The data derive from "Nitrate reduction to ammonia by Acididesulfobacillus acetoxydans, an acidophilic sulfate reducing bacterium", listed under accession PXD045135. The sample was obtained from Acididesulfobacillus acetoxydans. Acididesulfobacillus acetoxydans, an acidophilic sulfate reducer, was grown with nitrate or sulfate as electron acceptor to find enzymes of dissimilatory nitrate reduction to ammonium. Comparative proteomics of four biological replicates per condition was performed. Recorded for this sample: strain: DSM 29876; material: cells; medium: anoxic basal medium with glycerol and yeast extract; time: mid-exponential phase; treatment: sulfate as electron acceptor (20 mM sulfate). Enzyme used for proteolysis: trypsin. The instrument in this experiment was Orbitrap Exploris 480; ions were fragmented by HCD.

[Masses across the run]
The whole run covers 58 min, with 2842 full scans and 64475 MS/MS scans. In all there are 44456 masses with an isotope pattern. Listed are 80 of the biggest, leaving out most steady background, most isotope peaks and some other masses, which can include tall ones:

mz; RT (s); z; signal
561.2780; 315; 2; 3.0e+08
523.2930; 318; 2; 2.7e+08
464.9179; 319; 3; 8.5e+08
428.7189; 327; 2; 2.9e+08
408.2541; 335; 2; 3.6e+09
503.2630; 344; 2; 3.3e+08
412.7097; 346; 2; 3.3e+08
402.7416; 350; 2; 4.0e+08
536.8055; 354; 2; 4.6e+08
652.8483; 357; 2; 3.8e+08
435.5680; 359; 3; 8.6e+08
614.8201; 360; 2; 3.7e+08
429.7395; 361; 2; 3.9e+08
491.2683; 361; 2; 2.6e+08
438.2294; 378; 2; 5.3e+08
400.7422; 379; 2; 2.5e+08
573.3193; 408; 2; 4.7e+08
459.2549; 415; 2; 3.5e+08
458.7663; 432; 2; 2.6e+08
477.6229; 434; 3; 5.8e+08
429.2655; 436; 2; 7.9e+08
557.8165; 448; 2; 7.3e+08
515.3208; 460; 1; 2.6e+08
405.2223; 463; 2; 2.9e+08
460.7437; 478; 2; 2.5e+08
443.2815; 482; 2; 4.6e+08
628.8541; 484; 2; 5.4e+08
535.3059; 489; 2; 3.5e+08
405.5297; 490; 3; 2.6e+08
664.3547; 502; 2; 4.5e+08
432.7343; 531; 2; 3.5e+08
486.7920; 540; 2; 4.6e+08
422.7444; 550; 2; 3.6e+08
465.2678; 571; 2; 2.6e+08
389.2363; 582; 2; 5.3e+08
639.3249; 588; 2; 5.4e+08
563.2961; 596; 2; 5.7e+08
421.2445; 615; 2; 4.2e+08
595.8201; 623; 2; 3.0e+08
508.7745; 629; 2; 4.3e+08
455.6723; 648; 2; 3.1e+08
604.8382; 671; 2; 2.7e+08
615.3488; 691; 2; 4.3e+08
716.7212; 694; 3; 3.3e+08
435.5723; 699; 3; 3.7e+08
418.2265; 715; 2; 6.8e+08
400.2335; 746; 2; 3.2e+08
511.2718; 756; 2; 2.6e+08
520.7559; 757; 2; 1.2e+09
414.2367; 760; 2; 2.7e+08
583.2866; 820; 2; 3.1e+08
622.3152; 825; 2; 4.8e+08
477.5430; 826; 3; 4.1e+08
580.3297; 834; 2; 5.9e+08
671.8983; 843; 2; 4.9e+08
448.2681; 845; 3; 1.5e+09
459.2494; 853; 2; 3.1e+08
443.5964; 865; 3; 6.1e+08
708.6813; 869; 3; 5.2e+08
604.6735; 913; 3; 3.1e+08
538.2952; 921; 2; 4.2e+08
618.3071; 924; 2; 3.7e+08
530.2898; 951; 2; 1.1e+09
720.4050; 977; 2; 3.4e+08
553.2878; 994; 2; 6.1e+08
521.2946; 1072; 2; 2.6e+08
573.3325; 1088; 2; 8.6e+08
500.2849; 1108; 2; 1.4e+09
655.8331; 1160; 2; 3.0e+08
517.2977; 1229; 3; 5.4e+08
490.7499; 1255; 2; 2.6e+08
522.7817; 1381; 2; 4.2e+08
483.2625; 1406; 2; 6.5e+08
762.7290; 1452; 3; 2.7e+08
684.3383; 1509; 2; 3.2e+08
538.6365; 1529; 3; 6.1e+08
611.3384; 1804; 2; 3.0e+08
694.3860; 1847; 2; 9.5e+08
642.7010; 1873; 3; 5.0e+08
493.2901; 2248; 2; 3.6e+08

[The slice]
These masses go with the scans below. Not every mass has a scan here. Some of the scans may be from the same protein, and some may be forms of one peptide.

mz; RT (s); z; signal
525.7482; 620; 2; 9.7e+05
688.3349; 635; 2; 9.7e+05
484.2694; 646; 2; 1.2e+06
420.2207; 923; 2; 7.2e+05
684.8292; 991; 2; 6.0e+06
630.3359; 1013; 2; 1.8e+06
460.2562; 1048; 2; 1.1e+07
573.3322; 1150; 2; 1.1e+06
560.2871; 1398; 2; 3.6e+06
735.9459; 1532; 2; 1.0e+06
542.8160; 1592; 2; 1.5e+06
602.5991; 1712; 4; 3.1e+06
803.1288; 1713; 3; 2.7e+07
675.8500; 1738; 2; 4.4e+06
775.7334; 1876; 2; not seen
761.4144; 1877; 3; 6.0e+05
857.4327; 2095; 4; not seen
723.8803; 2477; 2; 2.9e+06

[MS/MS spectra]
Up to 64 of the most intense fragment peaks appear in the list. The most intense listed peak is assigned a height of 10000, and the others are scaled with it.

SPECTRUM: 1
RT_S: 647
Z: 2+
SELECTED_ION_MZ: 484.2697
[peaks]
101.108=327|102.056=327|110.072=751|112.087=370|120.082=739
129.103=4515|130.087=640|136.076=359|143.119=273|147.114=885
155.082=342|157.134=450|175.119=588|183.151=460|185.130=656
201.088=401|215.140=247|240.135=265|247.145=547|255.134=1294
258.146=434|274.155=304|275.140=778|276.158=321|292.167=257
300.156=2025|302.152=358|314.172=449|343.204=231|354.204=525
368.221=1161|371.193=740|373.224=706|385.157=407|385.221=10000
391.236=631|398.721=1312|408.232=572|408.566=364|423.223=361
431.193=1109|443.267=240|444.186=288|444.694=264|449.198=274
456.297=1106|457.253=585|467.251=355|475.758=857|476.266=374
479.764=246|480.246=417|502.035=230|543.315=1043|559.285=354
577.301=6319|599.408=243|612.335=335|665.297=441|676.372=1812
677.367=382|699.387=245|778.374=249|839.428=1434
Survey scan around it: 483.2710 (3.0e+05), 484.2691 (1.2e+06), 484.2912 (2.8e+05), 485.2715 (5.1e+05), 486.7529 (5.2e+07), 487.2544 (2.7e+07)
ID: KYVPGFEK
Confidence in the match: almost certain, 99%
Protein: FAD dependent oxidoreductase (DEACI_1284, A0A8S0WX01)
Fragment matches:
147.114  y(1)
276.158  y(2)
423.223  y(3)
480.246  y(4)
577.301  y(5)
676.372  y(6)
839.428  y(7)
292.167  b(2)
391.236  b(3)
129.103  y(1)-H2O
130.087  y(1)-NH3
258.146  y(2)-H2O
559.285  y(5)-H2O
274.155  b(2)-H2O
275.140  b(2)-NH3
373.224  b(3)-H2O
101.108  a(1)
475.758  parent-NH3^2+
302.152  PGF internal
431.193  PGFE internal
102.056  imm(E)
120.082  imm(F)
136.076  imm(Y)

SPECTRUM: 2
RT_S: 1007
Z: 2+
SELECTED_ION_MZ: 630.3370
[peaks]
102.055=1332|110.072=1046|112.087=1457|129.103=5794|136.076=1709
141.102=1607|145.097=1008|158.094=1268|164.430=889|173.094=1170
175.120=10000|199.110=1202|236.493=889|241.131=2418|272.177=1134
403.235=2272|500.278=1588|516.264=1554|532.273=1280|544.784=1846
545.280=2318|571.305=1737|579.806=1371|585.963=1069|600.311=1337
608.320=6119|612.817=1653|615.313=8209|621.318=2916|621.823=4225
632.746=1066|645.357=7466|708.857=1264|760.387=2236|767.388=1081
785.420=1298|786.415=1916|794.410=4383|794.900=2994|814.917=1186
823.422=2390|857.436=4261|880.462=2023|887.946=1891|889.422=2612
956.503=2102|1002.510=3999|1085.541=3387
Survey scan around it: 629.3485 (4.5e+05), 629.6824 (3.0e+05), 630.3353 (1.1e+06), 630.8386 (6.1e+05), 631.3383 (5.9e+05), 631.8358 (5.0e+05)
ID: TRLEDLEVER
Confidence in the match: almost certain, 99%
Protein: RNA polymerase sigma factor (DEACI_1516, A0A8S0VX47)
Fragment matches:
175.120  y(1)
403.235  y(3)
532.273  y(4)
645.357  y(5)
760.387  y(6)
889.422  y(7)
1002.510  y(8)
579.806  y(9)^2+
500.278  b(4)
615.313  b(5)
857.436  b(7)
956.503  b(8)
1085.541  b(9)
158.094  y(1)-NH3
571.305  y(9)-NH3^2+
241.131  b(2)-NH3
621.318  parent-H2O^2+
621.823  parent-NH3^2+
102.055  imm(E)
112.087  imm(R-NH3)

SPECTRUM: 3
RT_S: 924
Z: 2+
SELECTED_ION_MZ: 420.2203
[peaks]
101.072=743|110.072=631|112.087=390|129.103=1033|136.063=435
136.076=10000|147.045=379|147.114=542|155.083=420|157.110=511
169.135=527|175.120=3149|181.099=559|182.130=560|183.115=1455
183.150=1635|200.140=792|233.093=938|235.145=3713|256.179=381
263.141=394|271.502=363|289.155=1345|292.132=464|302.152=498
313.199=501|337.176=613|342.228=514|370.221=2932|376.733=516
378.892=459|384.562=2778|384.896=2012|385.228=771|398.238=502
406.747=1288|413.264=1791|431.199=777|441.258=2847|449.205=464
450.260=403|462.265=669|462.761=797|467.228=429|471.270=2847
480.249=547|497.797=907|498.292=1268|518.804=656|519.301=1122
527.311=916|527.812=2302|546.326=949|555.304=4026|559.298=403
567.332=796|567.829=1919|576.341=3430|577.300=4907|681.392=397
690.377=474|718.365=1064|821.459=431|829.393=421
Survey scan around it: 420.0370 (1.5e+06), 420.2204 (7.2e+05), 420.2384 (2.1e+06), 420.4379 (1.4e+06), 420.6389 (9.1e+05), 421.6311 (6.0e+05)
Relative to scan 1, the neutral mass is about 128.10 Da lighter. The peaks in common include that scan's y(1), y(4) and y(5). Moved by the same mass: scan 1's b(3) to 263.141 (b(2) here).
ID: YVPGFEK
Confidence in the match: highly likely, 85%
Lower-ranked matches: none of these [less likely, 15%]
Protein: FAD dependent oxidoreductase (DEACI_1284, A0A8S0WX01)
Fragment matches:
147.114  y(1)
480.249  y(4)
577.300  y(5)
289.155  y(5)^2+
263.141  b(2)
129.103  y(1)-H2O
235.145  a(2)
302.152  PGF internal
431.199  PGFE internal
136.076  imm(Y)
Looks chimeric with: RVGGANYQVPIEVRPERR/5 at m/z 420.04, with y(1) 175.120, b(2) 256.179, b(3) 313.199, b(4) 370.221, b(5) 441.258, b(6) 555.304, b(7) 718.365

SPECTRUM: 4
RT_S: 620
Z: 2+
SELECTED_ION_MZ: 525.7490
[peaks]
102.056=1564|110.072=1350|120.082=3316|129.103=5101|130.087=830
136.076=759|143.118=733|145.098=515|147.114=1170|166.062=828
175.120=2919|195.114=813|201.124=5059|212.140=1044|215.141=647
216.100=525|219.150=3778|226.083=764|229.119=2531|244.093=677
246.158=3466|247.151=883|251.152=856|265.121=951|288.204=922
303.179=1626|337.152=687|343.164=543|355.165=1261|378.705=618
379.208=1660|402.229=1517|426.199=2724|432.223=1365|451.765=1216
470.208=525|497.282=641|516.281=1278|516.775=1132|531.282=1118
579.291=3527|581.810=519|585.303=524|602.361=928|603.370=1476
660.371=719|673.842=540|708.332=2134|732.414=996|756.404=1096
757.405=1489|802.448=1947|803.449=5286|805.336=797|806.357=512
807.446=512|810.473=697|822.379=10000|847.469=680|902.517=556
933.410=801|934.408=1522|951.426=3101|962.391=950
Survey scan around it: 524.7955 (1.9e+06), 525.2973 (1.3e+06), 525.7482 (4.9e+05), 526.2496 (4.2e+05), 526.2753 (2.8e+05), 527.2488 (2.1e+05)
ID: VENEFEQR
Confidence in the match: almost certain, 99%
Protein: RNA polymerase sigma factor (DEACI_1516, A0A8S0VX47)
Fragment matches:
175.120  y(1)
303.179  y(2)
432.223  y(3)
579.291  y(4)
708.332  y(5)
822.379  y(6)
951.426  y(7)
229.119  b(2)
343.164  b(3)
933.410  y(7)-H2O
201.124  a(2)
102.056  imm(E)
120.082  imm(F)

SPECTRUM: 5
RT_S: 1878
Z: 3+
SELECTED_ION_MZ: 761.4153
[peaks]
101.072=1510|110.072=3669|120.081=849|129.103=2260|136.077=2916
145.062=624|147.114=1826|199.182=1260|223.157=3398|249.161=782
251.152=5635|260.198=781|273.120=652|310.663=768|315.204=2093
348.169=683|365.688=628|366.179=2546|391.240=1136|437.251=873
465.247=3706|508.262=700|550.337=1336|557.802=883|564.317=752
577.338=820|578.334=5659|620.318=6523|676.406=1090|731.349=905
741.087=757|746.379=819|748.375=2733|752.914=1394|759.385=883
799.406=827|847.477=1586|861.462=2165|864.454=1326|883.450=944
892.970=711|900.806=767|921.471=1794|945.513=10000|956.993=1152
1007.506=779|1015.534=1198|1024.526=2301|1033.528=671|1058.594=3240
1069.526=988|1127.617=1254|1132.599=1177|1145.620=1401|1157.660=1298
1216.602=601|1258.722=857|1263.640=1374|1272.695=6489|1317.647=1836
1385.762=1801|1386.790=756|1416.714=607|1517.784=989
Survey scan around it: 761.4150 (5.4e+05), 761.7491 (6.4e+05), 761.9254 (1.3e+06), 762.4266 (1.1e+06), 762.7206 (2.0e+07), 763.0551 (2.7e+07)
ID: LISYKEIPGGSIYIQPFSNR
Confidence in the match: highly likely, 90%
Protein: DUF3786 domain-containing protein (DEACI_1749, A0A8S0XCK6)
Fragment matches:
620.318  y(5)
310.663  y(5)^2+
748.375  y(6)
861.462  y(7)
1024.526  y(8)
1058.594  b(10)
1145.620  b(11)
1258.722  b(12)
731.349  y(6)-NH3
365.688  y(6)-H2O^2+
366.179  y(6)-NH3^2+
1007.506  y(8)-NH3
1127.617  b(11)-H2O
564.317  b(11)-H2O^2+
945.513  b(17)-NH3^2+
199.182  a(2)
101.072  imm(Q)
120.081  imm(F)
136.077  imm(Y)
Looks chimeric with: HLDVLPGDVSVMLK/2 at m/z 761.92, with y(1) 147.114, b(2) 251.152, y(2) 260.198, y(3) 391.240, b(4) 465.247, y(5) 577.338, b(5) 578.334, y(6) 676.406, b(11) 1132.599, y(11) 1157.660, b(12) 1263.640, y(12) 1272.695

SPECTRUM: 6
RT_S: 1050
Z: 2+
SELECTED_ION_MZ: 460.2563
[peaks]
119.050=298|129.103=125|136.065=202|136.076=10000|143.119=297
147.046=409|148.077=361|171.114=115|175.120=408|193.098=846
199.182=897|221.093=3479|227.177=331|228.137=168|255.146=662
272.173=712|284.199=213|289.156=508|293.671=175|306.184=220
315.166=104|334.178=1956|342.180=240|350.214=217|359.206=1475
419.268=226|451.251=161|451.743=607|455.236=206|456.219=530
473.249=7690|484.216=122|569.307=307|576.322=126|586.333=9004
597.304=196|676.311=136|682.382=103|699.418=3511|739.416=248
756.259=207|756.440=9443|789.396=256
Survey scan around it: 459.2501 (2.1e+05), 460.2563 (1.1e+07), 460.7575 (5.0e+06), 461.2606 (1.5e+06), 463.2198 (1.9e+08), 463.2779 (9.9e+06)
ID: YGLLNSPR
Confidence in the match: almost certain, 99%
Protein: RNA polymerase sigma factor (DEACI_1516, A0A8S0VX47)
Fragment matches:
175.120  y(1)
272.173  y(2)
359.206  y(3)
473.249  y(4)
586.333  y(5)
293.671  y(5)^2+
699.418  y(6)
350.214  y(6)^2+
756.440  y(7)
221.093  b(2)
334.178  b(3)
255.146  y(2)-NH3
342.180  y(3)-NH3
455.236  y(4)-H2O
456.219  y(4)-NH3
569.307  y(5)-NH3
739.416  y(7)-NH3
193.098  a(2)
306.184  a(3)
451.251  parent-H2O^2+
451.743  parent-NH3^2+
143.119  GL-CO internal
171.114  GL internal
199.182  LL-CO internal
227.177  LL internal
228.137  LN internal
284.199  GLL internal
315.166  LNS internal
136.076  imm(Y)

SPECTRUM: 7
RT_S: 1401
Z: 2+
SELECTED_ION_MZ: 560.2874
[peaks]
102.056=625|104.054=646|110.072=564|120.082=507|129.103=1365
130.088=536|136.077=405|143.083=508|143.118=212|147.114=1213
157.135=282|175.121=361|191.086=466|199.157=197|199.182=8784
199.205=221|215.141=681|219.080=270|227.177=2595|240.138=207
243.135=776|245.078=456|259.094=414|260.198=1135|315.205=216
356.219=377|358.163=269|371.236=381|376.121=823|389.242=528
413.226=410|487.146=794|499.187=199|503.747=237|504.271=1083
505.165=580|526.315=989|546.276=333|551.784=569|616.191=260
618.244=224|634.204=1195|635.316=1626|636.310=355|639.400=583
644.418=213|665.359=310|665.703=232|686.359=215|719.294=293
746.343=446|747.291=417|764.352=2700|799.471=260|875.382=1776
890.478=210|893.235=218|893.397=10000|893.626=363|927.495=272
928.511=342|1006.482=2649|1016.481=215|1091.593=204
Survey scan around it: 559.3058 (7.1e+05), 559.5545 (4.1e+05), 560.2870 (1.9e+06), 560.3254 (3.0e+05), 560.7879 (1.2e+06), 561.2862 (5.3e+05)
ID: LLEEMDEIK
Confidence in the match: almost certain, 99%
Protein: RNA polymerase sigma factor (DEACI_1516, A0A8S0VX47)
Fragment matches:
147.114  y(1)
260.198  y(2)
389.242  y(3)
504.271  y(4)
635.316  y(5)
764.352  y(6)
893.397  y(7)
1006.482  y(8)
503.747  y(8)^2+
227.177  b(2)
356.219  b(3)
129.103  y(1)-H2O
130.088  y(1)-NH3
371.236  y(3)-H2O
746.343  y(6)-H2O
875.382  y(7)-H2O
199.182  a(2)
215.141  LE-CO internal
243.135  LE internal
245.078  DE internal
259.094  EE internal
358.163  DEI internal
376.121  EMD internal
505.165  EEMD internal
102.056  imm(E)
104.054  imm(M)

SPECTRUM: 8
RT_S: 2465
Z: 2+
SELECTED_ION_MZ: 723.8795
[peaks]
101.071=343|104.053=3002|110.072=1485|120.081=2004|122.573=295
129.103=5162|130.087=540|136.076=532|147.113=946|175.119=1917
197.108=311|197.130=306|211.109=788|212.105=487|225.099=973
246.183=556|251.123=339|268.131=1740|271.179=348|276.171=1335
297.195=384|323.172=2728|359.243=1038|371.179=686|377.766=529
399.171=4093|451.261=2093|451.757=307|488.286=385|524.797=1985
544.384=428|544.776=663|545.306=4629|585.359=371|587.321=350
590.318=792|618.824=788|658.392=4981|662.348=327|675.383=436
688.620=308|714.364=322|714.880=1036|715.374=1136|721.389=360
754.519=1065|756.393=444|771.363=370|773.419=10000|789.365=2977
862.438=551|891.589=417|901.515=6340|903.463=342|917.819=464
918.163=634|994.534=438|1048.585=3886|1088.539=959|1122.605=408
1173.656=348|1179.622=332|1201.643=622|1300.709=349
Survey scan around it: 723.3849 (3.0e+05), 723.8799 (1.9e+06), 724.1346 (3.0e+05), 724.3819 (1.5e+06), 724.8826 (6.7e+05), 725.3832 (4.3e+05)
ID: IN[-17.0265]GMFKDIGEALR
Confidence in the match: more likely than not, 75%
Lower-ranked matches: none of these [less likely, 25%]
Protein: Dihydropteroate synthase, DHPS (DEACI_1300, A0A8S0XC08), if the peptide is right
Fragment matches:
175.119  y(1)
359.243  y(3)
488.286  y(4)
545.306  y(5)
658.392  y(6)
773.419  y(7)
901.515  y(8)
451.261  y(8)^2+
1048.585  y(9)
524.797  y(9)^2+
1179.622  y(10)
590.318  y(10)^2+
618.824  y(11)^2+
211.109  b(2)
268.131  b(3)
399.171  b(4)
789.365  b(7)
271.179  y(2)-NH3
756.393  y(7)-NH3
771.363  b(7)-H2O
371.179  a(4)
714.880  parent-H2O^2+
276.171  FK internal
104.053  imm(M)
120.081  imm(F)

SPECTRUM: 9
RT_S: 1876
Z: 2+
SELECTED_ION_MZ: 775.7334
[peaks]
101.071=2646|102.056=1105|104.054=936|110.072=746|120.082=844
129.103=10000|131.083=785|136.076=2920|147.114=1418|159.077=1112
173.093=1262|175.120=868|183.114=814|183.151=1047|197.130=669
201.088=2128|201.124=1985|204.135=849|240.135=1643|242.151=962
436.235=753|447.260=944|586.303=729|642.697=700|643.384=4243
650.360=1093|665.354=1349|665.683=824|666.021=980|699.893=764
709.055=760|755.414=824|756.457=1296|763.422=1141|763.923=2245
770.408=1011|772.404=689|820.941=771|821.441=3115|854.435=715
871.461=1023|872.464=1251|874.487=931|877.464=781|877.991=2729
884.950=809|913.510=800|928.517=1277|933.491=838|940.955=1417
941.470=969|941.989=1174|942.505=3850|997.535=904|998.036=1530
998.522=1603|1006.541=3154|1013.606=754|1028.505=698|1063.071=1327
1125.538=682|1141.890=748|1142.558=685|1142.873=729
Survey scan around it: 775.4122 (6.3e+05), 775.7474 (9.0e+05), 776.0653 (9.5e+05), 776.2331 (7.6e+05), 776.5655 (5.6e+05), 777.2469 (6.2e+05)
ID: no reliable match

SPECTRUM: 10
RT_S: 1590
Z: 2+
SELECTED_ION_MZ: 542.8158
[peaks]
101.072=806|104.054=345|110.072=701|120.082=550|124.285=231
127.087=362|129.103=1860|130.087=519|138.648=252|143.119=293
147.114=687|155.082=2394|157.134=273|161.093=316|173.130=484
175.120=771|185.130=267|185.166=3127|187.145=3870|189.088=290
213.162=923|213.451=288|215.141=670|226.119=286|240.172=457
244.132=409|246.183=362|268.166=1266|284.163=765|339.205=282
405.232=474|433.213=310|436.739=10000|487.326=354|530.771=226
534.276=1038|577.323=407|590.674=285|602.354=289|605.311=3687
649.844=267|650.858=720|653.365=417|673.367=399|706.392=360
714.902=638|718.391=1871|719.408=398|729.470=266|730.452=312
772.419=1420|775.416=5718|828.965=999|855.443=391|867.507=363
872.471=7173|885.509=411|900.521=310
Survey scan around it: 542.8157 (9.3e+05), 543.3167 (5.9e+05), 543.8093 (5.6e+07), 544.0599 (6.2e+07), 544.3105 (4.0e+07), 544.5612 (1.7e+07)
ID: IVPGIAEVMR
Confidence in the match: almost certain, 99%
Protein: Molybdenum cofactor synthesis protein (DEACI_0603, A0A8S0WMR7)
Fragment matches:
175.120  y(1)
405.232  y(3)
534.276  y(4)
605.311  y(5)
718.391  y(6)
775.416  y(7)
872.471  y(8)
436.739  y(8)^2+
213.162  b(2)
855.443  y(8)-NH3
185.166  a(2)
127.087  PG-CO internal
155.082  PG internal
157.134  IA-CO internal
185.130  IA internal
268.166  PGI internal
339.205  PGIA internal
104.054  imm(M)
Looks chimeric with: TLTSLIDKFNATHKDIQVK/4 at m/z 543.81, with y(1) 147.114, b(2) 215.141, y(2) 246.183, y(4) 487.326, y(5) 602.354, y(6) 730.452, y(7) 867.507

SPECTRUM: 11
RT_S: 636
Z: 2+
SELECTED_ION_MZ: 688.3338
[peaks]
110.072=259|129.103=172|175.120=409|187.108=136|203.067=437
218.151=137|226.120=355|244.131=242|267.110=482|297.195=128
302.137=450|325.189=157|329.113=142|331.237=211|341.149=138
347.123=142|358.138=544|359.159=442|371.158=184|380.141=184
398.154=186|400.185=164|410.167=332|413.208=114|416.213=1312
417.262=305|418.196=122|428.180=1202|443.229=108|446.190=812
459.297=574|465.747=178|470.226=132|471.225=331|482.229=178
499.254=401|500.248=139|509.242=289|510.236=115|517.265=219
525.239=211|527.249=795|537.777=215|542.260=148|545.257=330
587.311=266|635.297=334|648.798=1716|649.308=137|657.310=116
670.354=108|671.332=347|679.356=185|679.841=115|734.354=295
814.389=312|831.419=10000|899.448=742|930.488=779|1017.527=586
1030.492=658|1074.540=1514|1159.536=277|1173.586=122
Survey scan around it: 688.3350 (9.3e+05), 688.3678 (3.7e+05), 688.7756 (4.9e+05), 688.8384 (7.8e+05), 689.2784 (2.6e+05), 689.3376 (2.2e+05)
ID: VDSKSYSEWFK
Confidence in the match: about even, 60%
Lower-ranked matches: none of these [about even, 40%]
Protein: HEPN domain protein (DEACI_1078, A0A8S0Y292), if the peptide is right
Fragment matches:
1074.540  y(8)
302.137  b(3)
517.265  b(5)
129.103  y(1)-H2O
413.208  b(4)-NH3
499.254  b(5)-H2O
187.108  a(2)

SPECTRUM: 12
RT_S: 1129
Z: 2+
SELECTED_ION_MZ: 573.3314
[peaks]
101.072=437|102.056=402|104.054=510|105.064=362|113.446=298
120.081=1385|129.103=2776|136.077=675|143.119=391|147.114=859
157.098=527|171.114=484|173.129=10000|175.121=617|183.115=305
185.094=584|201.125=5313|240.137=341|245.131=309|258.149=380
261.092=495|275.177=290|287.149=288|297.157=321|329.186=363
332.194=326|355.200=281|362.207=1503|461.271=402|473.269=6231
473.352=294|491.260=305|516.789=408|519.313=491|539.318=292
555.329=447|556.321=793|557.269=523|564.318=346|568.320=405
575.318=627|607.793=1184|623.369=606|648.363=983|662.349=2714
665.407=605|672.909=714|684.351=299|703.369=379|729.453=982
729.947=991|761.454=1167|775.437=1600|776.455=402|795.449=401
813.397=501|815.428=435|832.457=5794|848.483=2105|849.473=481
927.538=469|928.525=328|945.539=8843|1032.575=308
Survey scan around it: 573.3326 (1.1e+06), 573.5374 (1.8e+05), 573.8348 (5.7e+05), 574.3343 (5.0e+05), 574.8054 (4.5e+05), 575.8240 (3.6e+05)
ID: TVLGLSNVSQK
Confidence in the match: almost certain, 99%
Protein: Dihydropteroate synthase, DHPS (DEACI_1300, A0A8S0XC08)
Fragment matches:
147.114  y(1)
275.177  y(2)
362.207  y(3)
461.271  y(4)
575.318  y(5)
662.349  y(6)
775.437  y(7)
832.457  y(8)
945.539  y(9)
473.269  y(9)^2+
201.125  b(2)
129.103  y(1)-H2O
258.149  y(2)-NH3
815.428  y(8)-NH3
927.538  y(9)-H2O
928.525  y(9)-NH3
183.115  b(2)-H2O
173.129  a(2)
564.318  parent-H2O^2+
143.119  LG-CO internal
171.114  LG internal
101.072  imm(Q)

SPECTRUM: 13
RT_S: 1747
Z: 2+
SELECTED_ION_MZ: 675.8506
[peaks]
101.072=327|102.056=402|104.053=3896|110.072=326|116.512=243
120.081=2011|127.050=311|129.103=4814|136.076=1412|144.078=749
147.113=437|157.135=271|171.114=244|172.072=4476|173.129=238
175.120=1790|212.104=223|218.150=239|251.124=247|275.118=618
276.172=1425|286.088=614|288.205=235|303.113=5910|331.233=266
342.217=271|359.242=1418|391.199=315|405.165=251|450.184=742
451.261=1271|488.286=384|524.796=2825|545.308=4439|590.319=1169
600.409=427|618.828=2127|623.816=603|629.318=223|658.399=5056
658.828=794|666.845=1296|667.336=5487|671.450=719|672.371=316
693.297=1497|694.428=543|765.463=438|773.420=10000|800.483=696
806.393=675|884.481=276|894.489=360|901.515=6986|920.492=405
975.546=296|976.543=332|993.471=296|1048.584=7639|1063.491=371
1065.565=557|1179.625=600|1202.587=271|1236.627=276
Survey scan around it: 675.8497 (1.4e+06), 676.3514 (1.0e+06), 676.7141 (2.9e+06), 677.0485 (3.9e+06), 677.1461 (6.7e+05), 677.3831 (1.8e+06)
ID: NGMFKDIGEALR
Confidence in the match: almost certain, 99%
Protein: Dihydropteroate synthase, DHPS (DEACI_1300, A0A8S0XC08)
Fragment matches:
175.120  y(1)
288.205  y(2)
359.242  y(3)
488.286  y(4)
545.308  y(5)
773.420  y(7)
901.515  y(8)
451.261  y(8)^2+
1048.584  y(9)
524.796  y(9)^2+
1179.625  y(10)
590.319  y(10)^2+
618.828  y(11)^2+
172.072  b(2)
303.113  b(3)
450.184  b(4)
806.393  b(7)
1063.491  b(10)
342.217  y(3)-NH3
884.481  y(8)-NH3
286.088  b(3)-NH3
144.078  a(2)
275.118  a(3)
666.845  parent-H2O^2+
667.336  parent-NH3^2+
171.114  IG internal
276.172  FK internal
391.199  FKD internal
102.056  imm(E)
104.053  imm(M)
120.081  imm(F)

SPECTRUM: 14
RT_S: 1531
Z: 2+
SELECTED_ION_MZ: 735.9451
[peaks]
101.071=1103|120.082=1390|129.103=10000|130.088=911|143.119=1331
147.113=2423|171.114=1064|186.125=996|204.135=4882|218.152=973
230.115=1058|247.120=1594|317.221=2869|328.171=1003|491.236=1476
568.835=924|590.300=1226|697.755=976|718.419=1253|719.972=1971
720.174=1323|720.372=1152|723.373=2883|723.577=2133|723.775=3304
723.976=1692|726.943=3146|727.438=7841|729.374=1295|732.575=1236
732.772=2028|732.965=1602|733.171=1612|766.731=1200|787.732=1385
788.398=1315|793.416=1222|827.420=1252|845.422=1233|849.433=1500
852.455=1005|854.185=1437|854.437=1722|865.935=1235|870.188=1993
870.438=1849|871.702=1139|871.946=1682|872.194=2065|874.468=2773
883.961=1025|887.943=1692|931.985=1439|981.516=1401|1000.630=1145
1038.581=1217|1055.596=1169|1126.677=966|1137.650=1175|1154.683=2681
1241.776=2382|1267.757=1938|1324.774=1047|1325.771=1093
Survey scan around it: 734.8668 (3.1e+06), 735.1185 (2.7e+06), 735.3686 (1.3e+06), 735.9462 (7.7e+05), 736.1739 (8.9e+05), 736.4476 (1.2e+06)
ID: QTGALIRPAFVLGK
Confidence in the match: highly likely, 90%
Protein: Tfp pilus assembly protein, ATPase PilM (DEACI_1513, A0A8S0X5E6)
Fragment matches:
147.113  y(1)
204.135  y(2)
317.221  y(3)
1000.630  y(9)
1241.776  y(12)
230.115  b(2)
1055.596  b(10)
1154.683  b(11)
1267.757  b(12)
1324.774  b(13)
129.103  y(1)-H2O
130.088  y(1)-NH3
186.125  y(2)-H2O
1038.581  b(10)-NH3
1137.650  b(11)-NH3
568.835  b(11)-H2O^2+
101.071  a(1)
1126.677  a(11)
726.943  parent-H2O^2+
727.438  parent-NH3^2+
120.082  imm(F)
1325.771  b(13) isotope

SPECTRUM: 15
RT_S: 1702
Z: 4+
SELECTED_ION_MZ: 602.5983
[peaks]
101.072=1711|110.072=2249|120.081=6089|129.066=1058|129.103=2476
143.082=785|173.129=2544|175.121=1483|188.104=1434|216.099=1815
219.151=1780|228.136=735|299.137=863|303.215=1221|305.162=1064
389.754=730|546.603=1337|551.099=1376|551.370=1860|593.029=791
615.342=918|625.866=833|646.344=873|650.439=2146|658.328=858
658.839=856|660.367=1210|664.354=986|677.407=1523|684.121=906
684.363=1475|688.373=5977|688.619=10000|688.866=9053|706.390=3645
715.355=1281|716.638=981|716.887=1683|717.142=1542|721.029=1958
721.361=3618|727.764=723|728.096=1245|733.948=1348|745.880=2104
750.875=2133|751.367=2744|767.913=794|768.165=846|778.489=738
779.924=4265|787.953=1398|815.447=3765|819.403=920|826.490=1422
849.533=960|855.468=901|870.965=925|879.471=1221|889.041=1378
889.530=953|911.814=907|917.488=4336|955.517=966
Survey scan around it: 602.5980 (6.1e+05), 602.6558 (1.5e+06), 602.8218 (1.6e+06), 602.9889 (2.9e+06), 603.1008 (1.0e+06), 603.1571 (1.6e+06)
ID: AIRPLVQAFGERPQALSEVGLR
Confidence in the match: highly likely, 90%
Protein: DUF3786 domain-containing protein (DEACI_1749, A0A8S0XCK6)
Fragment matches:
175.121  y(1)
660.367  y(6)
706.390  y(13)^2+
779.924  y(14)^2+
815.447  y(15)^2+
879.471  y(16)^2+
551.370  b(5)
650.439  b(6)
778.489  b(7)
389.754  b(7)^2+
849.533  b(8)
826.490  y(8)-H2O
955.517  y(9)-NH3
870.965  y(16)-NH3^2+
101.072  imm(Q)
120.081  imm(F)

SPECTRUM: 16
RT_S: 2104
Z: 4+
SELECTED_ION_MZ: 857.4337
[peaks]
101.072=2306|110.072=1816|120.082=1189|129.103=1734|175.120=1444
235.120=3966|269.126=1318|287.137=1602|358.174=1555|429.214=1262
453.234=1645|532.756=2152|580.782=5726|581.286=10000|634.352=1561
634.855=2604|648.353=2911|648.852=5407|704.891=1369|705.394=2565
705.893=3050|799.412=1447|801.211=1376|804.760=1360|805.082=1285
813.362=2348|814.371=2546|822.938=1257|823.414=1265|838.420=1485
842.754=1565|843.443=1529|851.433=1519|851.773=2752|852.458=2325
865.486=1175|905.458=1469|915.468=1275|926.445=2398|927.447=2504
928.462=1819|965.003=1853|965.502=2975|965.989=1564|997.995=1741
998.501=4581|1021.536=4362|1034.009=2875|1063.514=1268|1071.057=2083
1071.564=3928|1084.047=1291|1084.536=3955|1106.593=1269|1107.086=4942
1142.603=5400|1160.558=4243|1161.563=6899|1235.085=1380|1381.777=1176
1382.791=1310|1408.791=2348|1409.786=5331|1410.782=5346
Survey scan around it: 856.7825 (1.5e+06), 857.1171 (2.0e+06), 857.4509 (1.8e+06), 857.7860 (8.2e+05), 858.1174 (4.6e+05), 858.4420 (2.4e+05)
ID: NMASLTIGLGPGFTAGEDVDQVVETN[+0.9840]RGHNLGR
Confidence in the match: less likely, 25%
Lower-ranked matches: NMASLTIGLGPGFTAGEDVDQVVETNRGHN[+0.9840]LGR [less likely, 20%]; NMASLTIGLGPGFTAGEDVDQ[+0.9840]VVETNRGHNLGR [less likely, 10%]; none of these [about even, 45%]
The fragments leave the site open.
Protein: Selenium-dependent molybdenum hydroxylase system protein, YqeB (DEACI_0991, A0A8S0W765), if the peptide is right
Fragment matches (first sequence):
175.120  y(1)
905.458  y(16)^2+
998.501  y(18)^2+
1034.009  y(19)^2+
1084.536  y(20)^2+
1235.085  y(23)^2+
842.754  y(24)^3+
101.072  imm(Q)
110.072  imm(H)
120.082  imm(F)

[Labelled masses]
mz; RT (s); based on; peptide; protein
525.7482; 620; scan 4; VENEFEQR; RNA polymerase sigma factor (A0A8S0VX47)
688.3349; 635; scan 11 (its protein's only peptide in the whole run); VDSKSYSEWFK (uncertain); HEPN domain protein (A0A8S0Y292), if the peptide is right (rests on one peptide)
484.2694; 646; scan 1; KYVPGFEK; FAD dependent oxidoreductase (A0A8S0WX01)
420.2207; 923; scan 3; YVPGFEK; FAD dependent oxidoreductase (A0A8S0WX01)
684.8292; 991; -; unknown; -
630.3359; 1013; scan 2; TRLEDLEVER; RNA polymerase sigma factor (A0A8S0VX47)
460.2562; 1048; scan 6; YGLLNSPR; RNA polymerase sigma factor (A0A8S0VX47)
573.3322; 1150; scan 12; TVLGLSNVSQK; Dihydropteroate synthase, DHPS (A0A8S0XC08)
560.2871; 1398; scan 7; LLEEMDEIK; RNA polymerase sigma factor (A0A8S0VX47)
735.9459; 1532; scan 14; QTGALIRPAFVLGK; Tfp pilus assembly protein, ATPase PilM (A0A8S0X5E6)
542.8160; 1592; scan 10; IVPGIAEVMR; Molybdenum cofactor synthesis protein (A0A8S0WMR7)
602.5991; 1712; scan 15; AIRPLVQAFGERPQALSEVGLR; DUF3786 domain-containing protein (A0A8S0XCK6)
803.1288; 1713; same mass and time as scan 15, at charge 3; AIRPLVQAFGERPQALSEVGLR; DUF3786 domain-containing protein (A0A8S0XCK6)
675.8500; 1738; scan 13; NGMFKDIGEALR; Dihydropteroate synthase, DHPS (A0A8S0XC08)
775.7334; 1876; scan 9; unknown; -
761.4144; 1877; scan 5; LISYKEIPGGSIYIQPFSNR; DUF3786 domain-containing protein (A0A8S0XCK6)
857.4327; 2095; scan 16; NMASLTIGLGPGFTAGEDVDQVVETN[+0.9840]RGHNLGR (only a guess); Selenium-dependent molybdenum hydroxylase system protein, YqeB (A0A8S0W765), if the peptide is right
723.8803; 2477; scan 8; IN[-17.0265]GMFKDIGEALR (uncertain); Dihydropteroate synthase, DHPS (A0A8S0XC08), if the peptide is right

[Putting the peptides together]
- Scans 1 and 3: 2 peptides of FAD dependent oxidoreductase (DEACI_1284, A0A8S0WX01). These scans cover residues 305-312 of its 452 residues.
- Scans 2, 4, 6 and 7: 4 peptides of RNA polymerase sigma factor (DEACI_1516, A0A8S0VX47). These scans cover residues 56-65, 176-183, 204-211 and 239-247 of its 247 residues.
- Scans 5 and 15: 2 peptides of DUF3786 domain-containing protein (DEACI_1749, A0A8S0XCK6). These scans cover residues 88-129 of its 202 residues.
- Scans 12 and 13: 2 peptides of Dihydropteroate synthase, DHPS (DEACI_1300, A0A8S0XC08). These scans cover residues 9-20 and 195-205 of its 264 residues. Scan 8 may belong here too.